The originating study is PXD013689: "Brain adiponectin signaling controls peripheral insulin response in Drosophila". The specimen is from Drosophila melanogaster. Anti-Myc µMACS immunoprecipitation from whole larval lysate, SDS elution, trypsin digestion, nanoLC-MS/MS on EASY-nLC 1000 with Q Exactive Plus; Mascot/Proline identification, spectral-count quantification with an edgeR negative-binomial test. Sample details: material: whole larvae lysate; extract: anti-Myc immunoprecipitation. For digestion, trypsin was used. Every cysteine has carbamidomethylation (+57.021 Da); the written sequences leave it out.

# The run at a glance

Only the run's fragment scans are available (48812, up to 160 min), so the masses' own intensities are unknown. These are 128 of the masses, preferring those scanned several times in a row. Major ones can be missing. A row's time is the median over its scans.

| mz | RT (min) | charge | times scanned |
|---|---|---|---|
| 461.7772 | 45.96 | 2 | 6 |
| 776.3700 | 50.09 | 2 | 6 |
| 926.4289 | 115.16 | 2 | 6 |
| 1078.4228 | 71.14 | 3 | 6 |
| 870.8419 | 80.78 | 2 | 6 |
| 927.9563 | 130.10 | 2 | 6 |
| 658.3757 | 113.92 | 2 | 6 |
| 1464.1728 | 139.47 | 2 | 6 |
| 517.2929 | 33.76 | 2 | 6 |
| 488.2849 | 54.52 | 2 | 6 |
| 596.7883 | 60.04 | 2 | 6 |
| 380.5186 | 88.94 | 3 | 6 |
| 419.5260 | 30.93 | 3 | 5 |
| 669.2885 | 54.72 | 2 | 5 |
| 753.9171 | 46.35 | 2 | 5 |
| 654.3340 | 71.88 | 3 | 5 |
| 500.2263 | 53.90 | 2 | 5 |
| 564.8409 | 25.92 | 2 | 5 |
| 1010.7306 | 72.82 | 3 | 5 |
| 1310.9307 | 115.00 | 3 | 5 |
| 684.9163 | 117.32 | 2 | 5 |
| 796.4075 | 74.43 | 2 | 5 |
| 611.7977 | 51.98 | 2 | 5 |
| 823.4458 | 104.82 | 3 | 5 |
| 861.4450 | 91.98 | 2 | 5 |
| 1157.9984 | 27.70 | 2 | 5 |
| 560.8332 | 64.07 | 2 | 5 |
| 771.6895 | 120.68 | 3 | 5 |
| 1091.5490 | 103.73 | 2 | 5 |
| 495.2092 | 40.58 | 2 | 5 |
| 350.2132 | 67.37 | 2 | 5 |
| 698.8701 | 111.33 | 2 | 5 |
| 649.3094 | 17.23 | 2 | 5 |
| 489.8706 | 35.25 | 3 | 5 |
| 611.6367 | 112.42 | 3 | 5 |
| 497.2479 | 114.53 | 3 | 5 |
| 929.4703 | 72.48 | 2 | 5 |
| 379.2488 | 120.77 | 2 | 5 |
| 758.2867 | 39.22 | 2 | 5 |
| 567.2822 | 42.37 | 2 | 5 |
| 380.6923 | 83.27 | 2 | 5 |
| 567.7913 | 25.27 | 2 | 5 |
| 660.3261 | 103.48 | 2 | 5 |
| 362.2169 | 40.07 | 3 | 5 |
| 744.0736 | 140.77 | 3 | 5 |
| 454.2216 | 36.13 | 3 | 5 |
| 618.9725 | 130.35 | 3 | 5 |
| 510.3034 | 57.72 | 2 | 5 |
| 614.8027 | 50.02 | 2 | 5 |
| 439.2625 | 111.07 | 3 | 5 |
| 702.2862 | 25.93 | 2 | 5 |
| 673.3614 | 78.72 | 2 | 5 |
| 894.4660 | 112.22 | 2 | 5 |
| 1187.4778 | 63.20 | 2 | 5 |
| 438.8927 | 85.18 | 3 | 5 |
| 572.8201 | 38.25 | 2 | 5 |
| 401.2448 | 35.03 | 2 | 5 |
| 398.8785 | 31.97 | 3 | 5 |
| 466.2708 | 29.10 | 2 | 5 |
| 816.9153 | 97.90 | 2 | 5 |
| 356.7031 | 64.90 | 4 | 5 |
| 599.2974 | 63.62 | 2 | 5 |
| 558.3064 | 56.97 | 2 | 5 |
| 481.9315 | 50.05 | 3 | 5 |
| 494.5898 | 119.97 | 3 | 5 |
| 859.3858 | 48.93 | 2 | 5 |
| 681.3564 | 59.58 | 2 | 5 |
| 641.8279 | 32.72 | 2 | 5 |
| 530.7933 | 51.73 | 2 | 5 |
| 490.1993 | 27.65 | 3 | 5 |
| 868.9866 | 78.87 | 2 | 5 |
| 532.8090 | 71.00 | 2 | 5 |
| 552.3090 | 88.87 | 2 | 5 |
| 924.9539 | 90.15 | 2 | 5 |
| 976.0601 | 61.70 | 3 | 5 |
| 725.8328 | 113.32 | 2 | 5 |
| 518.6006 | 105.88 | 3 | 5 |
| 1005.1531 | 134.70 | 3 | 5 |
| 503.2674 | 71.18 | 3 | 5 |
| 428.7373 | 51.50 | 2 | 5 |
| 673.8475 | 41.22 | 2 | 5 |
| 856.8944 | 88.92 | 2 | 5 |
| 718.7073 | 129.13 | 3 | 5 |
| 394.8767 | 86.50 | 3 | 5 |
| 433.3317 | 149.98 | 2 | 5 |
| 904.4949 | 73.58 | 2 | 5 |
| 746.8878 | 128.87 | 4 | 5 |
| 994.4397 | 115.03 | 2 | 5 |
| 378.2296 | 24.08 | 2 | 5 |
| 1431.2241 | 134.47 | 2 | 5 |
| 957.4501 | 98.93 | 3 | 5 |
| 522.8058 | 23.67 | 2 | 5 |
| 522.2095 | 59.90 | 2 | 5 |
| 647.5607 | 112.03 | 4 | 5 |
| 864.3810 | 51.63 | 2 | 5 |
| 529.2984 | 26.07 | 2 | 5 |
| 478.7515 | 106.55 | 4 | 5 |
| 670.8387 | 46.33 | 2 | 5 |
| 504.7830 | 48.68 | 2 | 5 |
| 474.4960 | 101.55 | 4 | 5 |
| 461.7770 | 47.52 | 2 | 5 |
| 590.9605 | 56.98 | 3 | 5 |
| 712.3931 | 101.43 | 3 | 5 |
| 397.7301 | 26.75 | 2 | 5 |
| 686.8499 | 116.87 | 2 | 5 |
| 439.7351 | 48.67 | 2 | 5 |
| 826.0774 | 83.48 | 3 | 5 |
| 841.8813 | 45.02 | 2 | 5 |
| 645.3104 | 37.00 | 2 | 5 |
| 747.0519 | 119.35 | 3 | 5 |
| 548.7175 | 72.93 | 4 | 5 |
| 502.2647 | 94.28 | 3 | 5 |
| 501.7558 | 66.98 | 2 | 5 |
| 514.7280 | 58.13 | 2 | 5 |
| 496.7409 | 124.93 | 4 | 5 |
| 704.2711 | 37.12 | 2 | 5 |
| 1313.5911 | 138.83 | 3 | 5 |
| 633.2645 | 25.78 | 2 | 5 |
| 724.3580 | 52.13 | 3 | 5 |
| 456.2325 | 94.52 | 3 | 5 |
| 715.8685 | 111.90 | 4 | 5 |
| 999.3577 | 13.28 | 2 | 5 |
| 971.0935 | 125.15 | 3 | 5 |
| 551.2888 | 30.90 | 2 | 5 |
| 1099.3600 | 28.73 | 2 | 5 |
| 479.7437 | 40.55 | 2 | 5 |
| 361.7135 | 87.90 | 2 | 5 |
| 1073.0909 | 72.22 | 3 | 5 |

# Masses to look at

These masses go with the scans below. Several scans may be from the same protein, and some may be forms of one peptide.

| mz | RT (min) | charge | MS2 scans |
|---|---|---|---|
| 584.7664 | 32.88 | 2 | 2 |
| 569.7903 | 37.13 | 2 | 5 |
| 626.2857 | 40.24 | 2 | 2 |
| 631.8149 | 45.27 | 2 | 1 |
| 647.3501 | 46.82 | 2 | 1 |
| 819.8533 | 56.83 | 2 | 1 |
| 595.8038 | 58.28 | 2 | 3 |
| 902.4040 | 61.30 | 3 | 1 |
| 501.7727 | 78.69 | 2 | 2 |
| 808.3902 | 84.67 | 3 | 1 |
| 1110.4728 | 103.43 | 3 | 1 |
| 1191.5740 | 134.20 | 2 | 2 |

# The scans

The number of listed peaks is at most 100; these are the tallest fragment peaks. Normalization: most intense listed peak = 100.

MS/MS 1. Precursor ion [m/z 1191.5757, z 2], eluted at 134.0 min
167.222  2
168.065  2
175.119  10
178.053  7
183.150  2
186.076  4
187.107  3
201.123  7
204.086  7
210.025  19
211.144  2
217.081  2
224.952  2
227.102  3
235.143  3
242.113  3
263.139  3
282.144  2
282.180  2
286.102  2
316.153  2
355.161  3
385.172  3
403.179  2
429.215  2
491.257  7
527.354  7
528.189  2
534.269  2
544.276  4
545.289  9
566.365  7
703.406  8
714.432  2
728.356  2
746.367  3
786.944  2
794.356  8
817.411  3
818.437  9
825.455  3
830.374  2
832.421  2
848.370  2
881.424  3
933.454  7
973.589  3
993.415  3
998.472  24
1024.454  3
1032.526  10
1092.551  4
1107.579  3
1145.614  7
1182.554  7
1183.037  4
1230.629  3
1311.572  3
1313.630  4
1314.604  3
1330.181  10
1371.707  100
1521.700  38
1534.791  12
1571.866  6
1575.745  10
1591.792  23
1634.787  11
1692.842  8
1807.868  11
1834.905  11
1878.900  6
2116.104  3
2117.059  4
Labelled peaks: 175.119: y1 | 491.257: y4 | 703.406: y6 | 818.437: y7 | 933.454: y8 | 1032.526: y9 | 1145.614: y10 | 1371.707: y12 | 1534.791: y13 | 1591.792: y14 | 1692.842: y15 | 1807.868: y16 | 1878.900: y17 | 201.123: b2 | 316.153: b3 | 403.179: b4 | 848.370: b9 | 385.172: b4-H2O | 993.415: b10-H2O | 1182.554: parent-H2O²⁺ | 217.081: internal DT | 227.102: internal PE
Hits:
* TVDSTADTGYPEIVDDVINTTR, 90%

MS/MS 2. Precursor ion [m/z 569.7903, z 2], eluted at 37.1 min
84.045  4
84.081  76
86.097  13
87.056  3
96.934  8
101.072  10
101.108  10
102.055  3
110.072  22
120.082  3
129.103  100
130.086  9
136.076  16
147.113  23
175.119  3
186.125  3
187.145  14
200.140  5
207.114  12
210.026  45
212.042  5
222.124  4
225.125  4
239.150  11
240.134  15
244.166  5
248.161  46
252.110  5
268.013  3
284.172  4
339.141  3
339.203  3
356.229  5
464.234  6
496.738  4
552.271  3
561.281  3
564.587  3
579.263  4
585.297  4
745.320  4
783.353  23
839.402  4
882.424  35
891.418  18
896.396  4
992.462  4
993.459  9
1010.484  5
Labelled peaks: 147.113: y1 | 248.161: y2 | 464.234: y4 | 579.263: y5 | 783.353: y7 | 882.424: y8 | 1010.484: y9 | 356.229: b3 | 891.418: b8 | 992.462: b9 | 496.738: b9²⁺ | 129.103: y1-H2O | 130.086: y1-NH3 | 993.459: y9-NH3 | 239.150: b2-H2O | 240.134: b2-NH3 | 339.203: b3-NH3 | 101.108: a1 | 561.281: parent-NH3²⁺ | 84.045: immonium Q-NH3 | 84.081: immonium K-NH3 | 101.072: immonium Q | 120.082: immonium F
Hits:
* KQVGFDTDTK, 99%

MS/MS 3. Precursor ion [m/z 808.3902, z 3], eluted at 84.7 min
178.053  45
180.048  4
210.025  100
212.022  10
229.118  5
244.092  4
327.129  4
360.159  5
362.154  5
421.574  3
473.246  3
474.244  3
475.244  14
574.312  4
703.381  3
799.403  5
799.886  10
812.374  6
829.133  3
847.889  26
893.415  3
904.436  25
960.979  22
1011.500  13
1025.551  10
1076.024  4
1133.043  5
Labelled peaks: 893.415: y9 | 812.374: y16²⁺ | 847.889: y17²⁺ | 904.436: y18²⁺ | 960.979: y19²⁺ | 1011.500: y20²⁺ | 1076.024: y21²⁺ | 1133.043: y22²⁺
Hits:
* SANETLIASERADTATGMTSSGPR, 90%

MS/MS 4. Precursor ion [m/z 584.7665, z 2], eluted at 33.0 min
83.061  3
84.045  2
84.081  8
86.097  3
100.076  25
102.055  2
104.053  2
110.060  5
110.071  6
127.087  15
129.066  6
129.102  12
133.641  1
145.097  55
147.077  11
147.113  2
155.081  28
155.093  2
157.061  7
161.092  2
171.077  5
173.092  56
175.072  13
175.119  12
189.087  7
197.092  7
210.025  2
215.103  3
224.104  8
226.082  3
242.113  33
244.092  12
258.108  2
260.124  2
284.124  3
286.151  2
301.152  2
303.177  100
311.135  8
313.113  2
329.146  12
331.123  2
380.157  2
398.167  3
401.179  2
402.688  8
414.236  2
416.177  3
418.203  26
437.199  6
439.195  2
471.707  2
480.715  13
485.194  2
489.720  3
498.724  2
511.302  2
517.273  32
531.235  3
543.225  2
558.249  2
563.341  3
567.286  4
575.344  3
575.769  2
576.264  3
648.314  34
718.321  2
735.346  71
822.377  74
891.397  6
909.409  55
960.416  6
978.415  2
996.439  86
Labelled peaks: 175.119: y1 | 303.177: y2 | 418.203: y3 | 517.273: y4 | 648.314: y5 | 735.346: y6 | 822.377: y7 | 909.409: y8 | 996.439: y9 | 498.724: y9²⁺ | 173.092: b2 | 260.124: b3 | 286.151: y2-NH3 | 401.179: y3-NH3 | 718.321: y6-NH3 | 402.688: y7-H2O²⁺ | 891.397: y8-H2O | 489.720: y9-H2O²⁺ | 155.081: b2-H2O | 242.113: b3-H2O | 329.146: b4-H2O | 416.177: b5-H2O | 145.097: a2 | 147.077: internal SS-CO | 157.061: internal SS-H2O | 161.092: internal TS-CO | 171.077: internal TS-H2O | 175.072: internal SS | 189.087: internal TS | 215.103: internal VD | 244.092: internal DQ | 84.045: immonium Q-NH3 | 104.053: immonium M
Hits:
* ATSSSSMVDQR, 99%

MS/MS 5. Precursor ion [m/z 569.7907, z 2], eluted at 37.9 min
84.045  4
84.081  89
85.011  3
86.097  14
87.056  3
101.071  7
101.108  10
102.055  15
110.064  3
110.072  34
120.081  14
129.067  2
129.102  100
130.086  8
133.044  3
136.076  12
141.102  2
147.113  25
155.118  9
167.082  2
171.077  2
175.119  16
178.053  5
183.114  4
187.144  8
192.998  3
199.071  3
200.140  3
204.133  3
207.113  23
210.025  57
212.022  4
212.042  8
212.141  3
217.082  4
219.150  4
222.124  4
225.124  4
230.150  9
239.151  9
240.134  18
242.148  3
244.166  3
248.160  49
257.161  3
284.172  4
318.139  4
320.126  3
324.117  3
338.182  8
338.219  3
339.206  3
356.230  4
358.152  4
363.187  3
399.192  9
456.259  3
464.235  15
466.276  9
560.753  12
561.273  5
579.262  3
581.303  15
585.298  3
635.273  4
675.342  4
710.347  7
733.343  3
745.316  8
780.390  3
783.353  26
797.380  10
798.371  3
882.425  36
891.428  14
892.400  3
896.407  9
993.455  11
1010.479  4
Same precursor as scan 2. Shared peaks include scan 2's b8, y1, y2, y4, y5, y7, y8 and y9.
Labelled peaks: 147.113: y1 | 248.160: y2 | 363.187: y3 | 464.235: y4 | 579.262: y5 | 783.353: y7 | 882.425: y8 | 1010.479: y9 | 257.161: b2 | 356.230: b3 | 675.342: b6 | 891.428: b8 | 129.102: y1-H2O | 130.086: y1-NH3 | 230.150: y2-H2O | 993.455: y9-NH3 | 239.151: b2-H2O | 240.134: b2-NH3 | 338.219: b3-H2O | 339.206: b3-NH3 | 101.108: a1 | 561.273: parent-NH3²⁺ | 320.126: internal GFD | 84.045: immonium Q-NH3 | 84.081: immonium K-NH3 | 101.071: immonium Q | 120.081: immonium F
Hits:
* KQVGFDTDTK, 99%

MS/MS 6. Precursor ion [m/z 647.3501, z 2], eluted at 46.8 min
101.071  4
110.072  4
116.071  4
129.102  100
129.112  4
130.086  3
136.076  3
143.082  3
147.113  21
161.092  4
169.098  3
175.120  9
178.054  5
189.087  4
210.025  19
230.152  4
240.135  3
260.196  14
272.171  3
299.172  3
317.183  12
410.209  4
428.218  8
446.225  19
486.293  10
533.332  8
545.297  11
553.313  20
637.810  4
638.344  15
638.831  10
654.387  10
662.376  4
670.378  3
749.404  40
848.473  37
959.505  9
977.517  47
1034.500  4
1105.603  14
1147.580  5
Labelled peaks: 147.113: y1 | 260.196: y2 | 533.332: y5 | 662.376: y6 | 749.404: y7 | 848.473: y8 | 977.517: y9 | 1105.603: y10 | 553.313: y10²⁺ | 189.087: b2 | 317.183: b3 | 446.225: b4 | 545.297: b5 | 1034.500: b10 | 1147.580: b11 | 129.102: y1-H2O | 130.086: y1-NH3 | 959.505: y9-H2O | 299.172: b3-H2O | 428.218: b4-H2O | 161.092: a2 | 638.344: parent-H2O²⁺ | 638.831: parent-NH3²⁺ | 230.152: internal TK
Hits:
* STKEVSESSVLK, 99%

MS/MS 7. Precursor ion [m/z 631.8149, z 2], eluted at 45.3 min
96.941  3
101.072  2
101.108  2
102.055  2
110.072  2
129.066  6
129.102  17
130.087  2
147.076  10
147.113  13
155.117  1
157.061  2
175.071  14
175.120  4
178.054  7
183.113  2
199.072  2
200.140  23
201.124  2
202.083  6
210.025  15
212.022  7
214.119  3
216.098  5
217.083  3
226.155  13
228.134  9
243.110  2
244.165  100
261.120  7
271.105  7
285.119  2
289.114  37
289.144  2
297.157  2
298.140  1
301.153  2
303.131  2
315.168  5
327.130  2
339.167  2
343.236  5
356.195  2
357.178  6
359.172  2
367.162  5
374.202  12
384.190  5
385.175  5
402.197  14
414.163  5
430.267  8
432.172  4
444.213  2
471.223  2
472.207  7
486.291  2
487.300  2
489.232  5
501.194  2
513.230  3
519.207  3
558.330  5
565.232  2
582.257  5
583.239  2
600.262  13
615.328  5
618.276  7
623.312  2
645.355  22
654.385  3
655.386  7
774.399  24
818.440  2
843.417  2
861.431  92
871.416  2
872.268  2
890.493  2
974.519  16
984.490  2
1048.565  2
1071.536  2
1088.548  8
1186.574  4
Labelled peaks: 147.113: y1 | 244.165: y2 | 343.236: y3 | 430.267: y4 | 558.330: y5 | 645.355: y6 | 774.399: y7 | 861.431: y8 | 974.519: y9 | 1088.548: y10 | 175.071: b2 | 289.114: b3 | 402.197: b4 | 489.232: b5 | 618.276: b6 | 129.102: y1-H2O | 130.087: y1-NH3 | 226.155: y2-H2O | 843.417: y8-H2O | 1071.536: y10-NH3 | 157.061: b2-H2O | 271.105: b3-H2O | 384.190: b4-H2O | 385.175: b4-NH3 | 471.223: b5-H2O | 472.207: b5-NH3 | 600.262: b6-H2O | 147.076: a2 | 261.120: a3 | 374.202: a4 | 183.113: internal LS-H2O | 199.072: internal SE-H2O | 200.140: internal NL-CO | 201.124: internal LS | 202.083: internal SN | 216.098: internal SQ | 217.083: internal SE | 228.134: internal NL | 285.119: internal SQS-H2O | 297.157: internal SNL-H2O | 303.131: internal SQS | 315.168: internal SNL | 432.172: internal SESQ | 101.072: immonium Q | 101.108: immonium K | 102.055: immonium E
Hits:
* SSNLSESQSVPK, 99%

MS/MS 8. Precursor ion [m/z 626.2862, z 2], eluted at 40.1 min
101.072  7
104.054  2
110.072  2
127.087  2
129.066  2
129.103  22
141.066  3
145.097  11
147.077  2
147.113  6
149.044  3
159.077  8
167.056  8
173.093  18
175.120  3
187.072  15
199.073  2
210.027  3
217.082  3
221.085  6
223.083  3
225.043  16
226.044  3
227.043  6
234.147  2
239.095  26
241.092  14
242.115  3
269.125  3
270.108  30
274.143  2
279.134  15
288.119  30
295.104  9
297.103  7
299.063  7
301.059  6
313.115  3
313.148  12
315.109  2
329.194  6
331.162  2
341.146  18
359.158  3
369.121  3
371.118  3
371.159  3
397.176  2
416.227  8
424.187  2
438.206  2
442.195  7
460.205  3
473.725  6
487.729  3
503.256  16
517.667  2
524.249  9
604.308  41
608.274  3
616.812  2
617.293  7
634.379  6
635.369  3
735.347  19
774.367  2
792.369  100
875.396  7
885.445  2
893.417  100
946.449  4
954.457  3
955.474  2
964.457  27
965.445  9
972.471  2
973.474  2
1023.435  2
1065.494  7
Labelled peaks: 175.120: y1 | 329.194: y3 | 416.227: y4 | 503.256: y5 | 604.308: y6 | 735.347: y7 | 792.369: y8 | 893.417: y9 | 964.457: y10 | 1065.494: y11 | 187.072: b2 | 288.119: b3 | 359.158: b4 | 460.205: b5 | 774.367: y8-H2O | 875.396: y9-H2O | 438.206: y9-H2O²⁺ | 946.449: y10-H2O | 473.725: y10-H2O²⁺ | 524.249: y11-H2O²⁺ | 270.108: b3-H2O | 341.146: b4-H2O | 442.195: b5-H2O | 159.077: a2 | 331.162: a4 | 145.097: internal TA-CO | 173.093: internal TA | 199.073: internal DT-H2O | 217.082: internal DT | 242.115: internal SGP | 274.143: internal TAT | 104.054: immonium M
Hits:
* ADTATGMTSSGPR, 99%

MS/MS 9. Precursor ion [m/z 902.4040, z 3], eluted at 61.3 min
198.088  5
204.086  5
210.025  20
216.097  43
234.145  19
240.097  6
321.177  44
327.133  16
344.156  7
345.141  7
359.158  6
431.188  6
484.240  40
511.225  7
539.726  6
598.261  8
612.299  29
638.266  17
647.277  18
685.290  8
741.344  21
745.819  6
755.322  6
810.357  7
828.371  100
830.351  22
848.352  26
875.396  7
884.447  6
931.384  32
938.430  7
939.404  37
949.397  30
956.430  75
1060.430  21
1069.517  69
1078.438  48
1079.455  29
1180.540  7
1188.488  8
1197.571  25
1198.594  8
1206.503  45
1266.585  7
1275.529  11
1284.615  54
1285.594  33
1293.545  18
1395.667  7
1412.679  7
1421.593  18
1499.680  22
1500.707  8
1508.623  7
Labelled peaks: 234.145: y2 | 321.177: y3 | 484.240: y4 | 612.299: y5 | 741.344: y6 | 828.371: y7 | 956.430: y8 | 1069.517: y9 | 1197.571: y10 | 1284.615: y11 | 1412.679: y12 | 1499.680: y13 | 511.225: b5 | 598.261: b6 | 685.290: b7 | 848.352: b8 | 949.397: b9 | 1078.438: b10 | 539.726: b10²⁺ | 1206.503: b11 | 1293.545: b12 | 647.277: b12²⁺ | 1421.593: b13 | 1508.623: b14 | 875.396: b16²⁺ | 810.357: y7-H2O | 938.430: y8-H2O | 1180.540: y10-NH3 | 1266.585: y11-H2O | 830.351: b8-H2O | 931.384: b9-H2O | 1060.430: b10-H2O | 1188.488: b11-H2O | 1275.529: b12-H2O | 638.266: b12-H2O²⁺ | 745.819: b14-H2O²⁺ | 198.088: internal SQ-H2O | 216.097: internal SQ | 327.133: internal EQS-H2O | 344.156: internal QSQ | 345.141: internal EQS | 359.158: internal TEQ | 431.188: internal QSQS
Hits:
* ASQSHSSYTEQSQSQLQSEQYSSK, 99%

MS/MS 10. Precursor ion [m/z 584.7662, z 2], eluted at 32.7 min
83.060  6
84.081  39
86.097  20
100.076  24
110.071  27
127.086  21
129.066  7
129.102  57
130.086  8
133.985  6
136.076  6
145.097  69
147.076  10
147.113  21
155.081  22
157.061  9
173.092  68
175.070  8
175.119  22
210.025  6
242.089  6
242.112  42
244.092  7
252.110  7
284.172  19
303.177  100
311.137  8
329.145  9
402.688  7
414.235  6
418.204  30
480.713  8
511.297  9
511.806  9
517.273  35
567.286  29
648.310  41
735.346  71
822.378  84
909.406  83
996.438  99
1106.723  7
The same precursor as scan 4 and at about the same time. Shared peaks include scan 4's y2, y3, y4, y5, y6, y7, y8 and y9.
Labelled peaks: 175.119: y1 | 303.177: y2 | 418.204: y3 | 517.273: y4 | 648.310: y5 | 735.346: y6 | 822.378: y7 | 909.406: y8 | 996.438: y9 | 173.092: b2 | 402.688: y7-H2O²⁺ | 155.081: b2-H2O | 242.112: b3-H2O | 329.145: b4-H2O | 145.097: a2 | 147.076: internal SS-CO | 157.061: internal SS-H2O | 175.070: internal SS | 244.092: internal DQ
Hits:
* ATSSSSMVDQR, 99%

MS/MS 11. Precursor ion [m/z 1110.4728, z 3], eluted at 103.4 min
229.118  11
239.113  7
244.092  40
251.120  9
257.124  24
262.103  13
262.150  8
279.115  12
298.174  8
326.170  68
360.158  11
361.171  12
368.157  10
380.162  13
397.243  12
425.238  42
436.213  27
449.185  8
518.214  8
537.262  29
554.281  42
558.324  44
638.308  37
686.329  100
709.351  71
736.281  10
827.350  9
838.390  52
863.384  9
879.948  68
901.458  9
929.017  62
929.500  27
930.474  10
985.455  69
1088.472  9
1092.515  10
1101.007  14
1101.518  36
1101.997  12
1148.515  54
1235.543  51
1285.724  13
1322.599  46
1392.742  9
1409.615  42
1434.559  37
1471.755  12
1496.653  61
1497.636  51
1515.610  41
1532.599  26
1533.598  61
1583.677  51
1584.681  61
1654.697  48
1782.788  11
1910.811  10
Labelled peaks: 262.150: y2 | 436.213: y4 | 537.262: y5 | 638.308: y6 | 709.351: y7 | 838.390: y8 | 985.455: y9 | 1148.515: y10 | 1235.543: y11 | 1322.599: y12 | 1409.615: y13 | 1496.653: y14 | 1583.677: y15 | 1654.697: y16 | 1782.788: y17 | 1910.811: y18 | 279.115: b2 | 380.162: b3 | 449.185: b4-H2O | 251.120: a2 | 244.092: internal SSS-H2O | 257.124: internal QQ | 262.103: internal SSS | 361.171: internal ATTS | 1584.681: y15+i
Hits:
* MFTSSSMSSSQQQQQASSSSSYFEATTSSSR isolated at M+2, 90%

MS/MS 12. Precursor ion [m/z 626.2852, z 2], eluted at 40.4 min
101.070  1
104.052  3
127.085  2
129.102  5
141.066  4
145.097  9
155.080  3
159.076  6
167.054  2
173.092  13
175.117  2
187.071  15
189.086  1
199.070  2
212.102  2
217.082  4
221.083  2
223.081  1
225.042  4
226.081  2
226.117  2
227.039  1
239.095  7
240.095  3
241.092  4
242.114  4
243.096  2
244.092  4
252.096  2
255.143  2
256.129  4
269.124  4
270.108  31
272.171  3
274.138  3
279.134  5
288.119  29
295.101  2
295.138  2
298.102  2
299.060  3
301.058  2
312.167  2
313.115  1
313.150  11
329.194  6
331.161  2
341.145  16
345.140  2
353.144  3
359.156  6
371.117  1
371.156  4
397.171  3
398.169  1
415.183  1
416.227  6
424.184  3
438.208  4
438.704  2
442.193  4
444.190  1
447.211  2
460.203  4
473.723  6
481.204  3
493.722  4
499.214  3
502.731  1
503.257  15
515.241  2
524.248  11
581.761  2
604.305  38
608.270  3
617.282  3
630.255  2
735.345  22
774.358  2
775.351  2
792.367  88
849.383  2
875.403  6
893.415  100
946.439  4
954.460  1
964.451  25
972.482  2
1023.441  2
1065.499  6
The same precursor as scan 8 and at about the same time. The peaks in common include that scan's y4, y5, y6, y7, y8, y9, y10 and y11.
Labelled peaks: 175.117: y1 | 272.171: y2 | 329.194: y3 | 416.227: y4 | 503.257: y5 | 604.305: y6 | 735.345: y7 | 792.367: y8 | 893.415: y9 | 447.211: y9²⁺ | 964.451: y10 | 1065.499: y11 | 187.071: b2 | 288.119: b3 | 359.156: b4 | 460.203: b5 | 255.143: y2-NH3 | 312.167: y3-NH3 | 774.358: y8-H2O | 875.403: y9-H2O | 438.208: y9-H2O²⁺ | 946.439: y10-H2O | 473.723: y10-H2O²⁺ | 524.248: y11-H2O²⁺ | 581.761: y12-H2O²⁺ | 270.108: b3-H2O | 341.145: b4-H2O | 442.193: b5-H2O | 499.214: b6-H2O | 630.255: b7-H2O | 159.076: a2 | 331.161: a4 | 617.282: parent-H2O²⁺ | 127.085: internal GP-CO | 145.097: internal TA-CO | 155.080: internal GP | 173.092: internal TA | 189.086: internal TS | 199.070: internal DT-H2O | 217.082: internal DT | 242.114: internal SGP | 256.129: internal TAT-H2O | 274.138: internal TAT | 104.052: immonium M
Hits:
* ADTATGMTSSGPR, 99%

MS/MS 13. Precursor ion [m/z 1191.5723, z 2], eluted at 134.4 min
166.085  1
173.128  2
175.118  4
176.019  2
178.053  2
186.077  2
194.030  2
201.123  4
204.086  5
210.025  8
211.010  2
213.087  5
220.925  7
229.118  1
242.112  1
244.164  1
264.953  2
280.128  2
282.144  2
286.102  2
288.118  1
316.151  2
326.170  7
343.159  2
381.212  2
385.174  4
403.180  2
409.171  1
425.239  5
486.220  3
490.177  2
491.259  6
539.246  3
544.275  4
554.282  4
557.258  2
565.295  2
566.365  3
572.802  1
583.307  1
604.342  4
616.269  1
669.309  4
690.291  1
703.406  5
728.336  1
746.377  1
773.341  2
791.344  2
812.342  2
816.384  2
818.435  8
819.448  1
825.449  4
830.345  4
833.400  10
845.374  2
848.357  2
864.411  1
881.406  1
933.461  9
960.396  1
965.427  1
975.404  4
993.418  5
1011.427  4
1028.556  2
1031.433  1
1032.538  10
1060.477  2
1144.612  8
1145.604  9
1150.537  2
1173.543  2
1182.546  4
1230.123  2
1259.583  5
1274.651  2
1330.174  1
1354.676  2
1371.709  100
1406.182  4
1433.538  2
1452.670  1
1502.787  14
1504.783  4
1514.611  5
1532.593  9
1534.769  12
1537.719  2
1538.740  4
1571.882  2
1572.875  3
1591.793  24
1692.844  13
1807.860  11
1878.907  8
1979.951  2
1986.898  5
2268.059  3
Same precursor as scan 1 and at about the same time. The peaks in common include that scan's y9, y10, y12, y13, y14, y15, y16 and y17.
Labelled peaks: 175.118: y1 | 491.259: y4 | 604.342: y5 | 703.406: y6 | 818.435: y7 | 933.461: y8 | 1032.538: y9 | 1145.604: y10 | 1274.651: y11 | 1371.709: y12 | 1534.769: y13 | 1591.793: y14 | 1692.844: y15 | 1807.860: y16 | 1878.907: y17 | 1979.951: y18 | 201.123: b2 | 316.151: b3 | 403.180: b4 | 690.291: b7 | 791.344: b8 | 848.357: b9 | 1011.427: b10 | 1354.676: y12-NH3 | 385.174: b4-H2O | 486.220: b5-H2O | 557.258: b6-H2O | 773.341: b8-H2O | 830.345: b9-H2O | 993.418: b10-H2O | 173.128: a2 | 1182.546: parent-H2O²⁺ | 288.118: internal TAD | 554.282: internal PEIVD | 669.309: internal PEIVDD
Hits:
* TVDSTADTGYPEIVDDVINTTR, 99%

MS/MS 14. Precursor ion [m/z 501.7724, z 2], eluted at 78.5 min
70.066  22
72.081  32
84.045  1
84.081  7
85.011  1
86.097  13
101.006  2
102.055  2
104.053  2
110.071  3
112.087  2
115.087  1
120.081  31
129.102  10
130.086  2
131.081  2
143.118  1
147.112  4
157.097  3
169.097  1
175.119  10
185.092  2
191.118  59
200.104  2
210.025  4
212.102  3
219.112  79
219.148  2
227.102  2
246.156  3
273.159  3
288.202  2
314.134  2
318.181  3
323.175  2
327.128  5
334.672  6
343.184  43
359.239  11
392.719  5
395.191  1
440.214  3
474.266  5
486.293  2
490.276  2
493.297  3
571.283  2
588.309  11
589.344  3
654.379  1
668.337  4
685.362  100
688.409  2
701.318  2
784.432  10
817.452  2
Labelled peaks: 175.119: y1 | 246.156: y2 | 359.239: y3 | 474.266: y4 | 588.309: y5 | 685.362: y6 | 343.184: y6²⁺ | 784.432: y7 | 392.719: y7²⁺ | 219.112: b2 | 318.181: b3 | 571.283: y5-NH3 | 668.337: y6-NH3 | 334.672: y6-NH3²⁺ | 191.118: a2 | 212.102: internal PN | 327.128: internal PND | 440.214: internal PNDI | 70.066: immonium P | 72.081: immonium V | 86.097: immonium L/I | 112.087: immonium R-NH3 | 120.081: immonium F
Hits:
* AFVPNDIAR, 99%

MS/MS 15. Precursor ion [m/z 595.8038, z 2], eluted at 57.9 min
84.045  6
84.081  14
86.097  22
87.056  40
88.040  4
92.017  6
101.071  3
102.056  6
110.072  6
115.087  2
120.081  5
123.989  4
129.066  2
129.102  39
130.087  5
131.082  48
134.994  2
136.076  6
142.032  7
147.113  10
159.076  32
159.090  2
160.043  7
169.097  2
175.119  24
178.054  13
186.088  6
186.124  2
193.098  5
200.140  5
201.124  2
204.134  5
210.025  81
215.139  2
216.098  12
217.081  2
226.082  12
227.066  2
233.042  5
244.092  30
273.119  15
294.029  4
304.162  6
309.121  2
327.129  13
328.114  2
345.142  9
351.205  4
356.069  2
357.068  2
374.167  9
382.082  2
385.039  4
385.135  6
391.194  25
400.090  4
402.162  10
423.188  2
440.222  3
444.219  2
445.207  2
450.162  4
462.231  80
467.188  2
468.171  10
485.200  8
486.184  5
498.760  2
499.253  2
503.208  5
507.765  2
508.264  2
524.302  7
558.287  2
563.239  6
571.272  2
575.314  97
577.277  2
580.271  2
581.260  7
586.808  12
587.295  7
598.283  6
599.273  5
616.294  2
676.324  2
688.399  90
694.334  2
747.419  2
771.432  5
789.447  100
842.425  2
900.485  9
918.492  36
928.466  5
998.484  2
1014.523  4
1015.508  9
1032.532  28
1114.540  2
Labelled peaks: 175.119: y1 | 304.162: y2 | 391.194: y3 | 462.231: y4 | 575.314: y5 | 688.399: y6 | 789.447: y7 | 918.492: y8 | 1032.532: y9 | 159.076: b2 | 273.119: b3 | 402.162: b4 | 503.208: b5 | 616.294: b6 | 374.167: y3-NH3 | 444.219: y4-H2O | 445.207: y4-NH3 | 558.287: y5-NH3 | 771.432: y7-H2O | 900.485: y8-H2O | 1014.523: y9-H2O | 1015.508: y9-NH3 | 507.765: y9-H2O²⁺ | 385.135: b4-NH3 | 485.200: b5-H2O | 486.184: b5-NH3 | 598.283: b6-H2O | 599.273: b6-NH3 | 998.484: b10-H2O | 131.082: a2 | 587.295: parent-NH3²⁺ | 186.088: internal AN | 215.139: internal TL | 216.098: internal NE-CO | 217.081: internal SE | 226.082: internal NE-H2O | 244.092: internal NE | 327.129: internal NET-H2O | 345.142: internal NET | 84.045: immonium E-H2O | 86.097: immonium L/I | 87.056: immonium N | 102.056: immonium E | 508.264: y9-H2O²⁺+i
Hits:
* SANETLIASER, 99%

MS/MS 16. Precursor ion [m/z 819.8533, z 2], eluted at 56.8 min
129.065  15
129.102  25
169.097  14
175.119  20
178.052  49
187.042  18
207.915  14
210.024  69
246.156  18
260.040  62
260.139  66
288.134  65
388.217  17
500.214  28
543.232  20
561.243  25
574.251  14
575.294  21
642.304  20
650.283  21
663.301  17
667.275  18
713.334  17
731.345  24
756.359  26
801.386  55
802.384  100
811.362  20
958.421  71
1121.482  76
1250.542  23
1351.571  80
Labelled peaks: 388.217: y4 | 756.359: y8 | 958.421: y10 | 1121.482: y11 | 561.243: y11²⁺ | 1351.571: y13 | 288.134: b2 | 129.102: y1-H2O | 500.214: b4-H2O | 260.139: a2
Hits:
* TWTEYSDGSSHGPSK, 90%

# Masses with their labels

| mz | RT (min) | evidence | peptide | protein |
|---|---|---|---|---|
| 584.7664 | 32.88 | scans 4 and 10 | ATSSSSMVDQR | Sdb |
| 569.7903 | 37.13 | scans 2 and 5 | KQVGFDTDTK | Sdb |
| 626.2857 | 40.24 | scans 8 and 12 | ADTATGMTSSGPR | Sdb |
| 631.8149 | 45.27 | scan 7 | SSNLSESQSVPK | Sdb |
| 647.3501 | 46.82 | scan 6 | STKEVSESSVLK | Sdb |
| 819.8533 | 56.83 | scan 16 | TWTEYSDGSSHGPSK | Sdb |
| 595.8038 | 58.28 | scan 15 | SANETLIASER | Sdb |
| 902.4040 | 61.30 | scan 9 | ASQSHSSYTEQSQSQLQSEQYSSK | Sdb |
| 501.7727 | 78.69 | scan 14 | AFVPNDIAR | Sdb |
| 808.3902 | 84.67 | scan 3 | SANETLIASERADTATGMTSSGPR | Sdb |
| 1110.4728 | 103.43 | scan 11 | MFTSSSMSSSQQQQQASSSSSYFEATTSSSR isolated at M+2 | Sdb |
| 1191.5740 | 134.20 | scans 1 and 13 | TVDSTADTGYPEIVDDVINTTR | Sdb |

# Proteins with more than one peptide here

- Scans 1, 2, 3, 4, 5, 6, 7, 8, 9, 10, 11, 12, 13, 14, 15 and 16: 12 peptides of SAXO downstream of blistered (Sdb, A1Z9M5). These scans cover residues 100-123, 175-239, 269-280, 335-357, 380-394, 434-455 and 483-491 of its 4012 residues.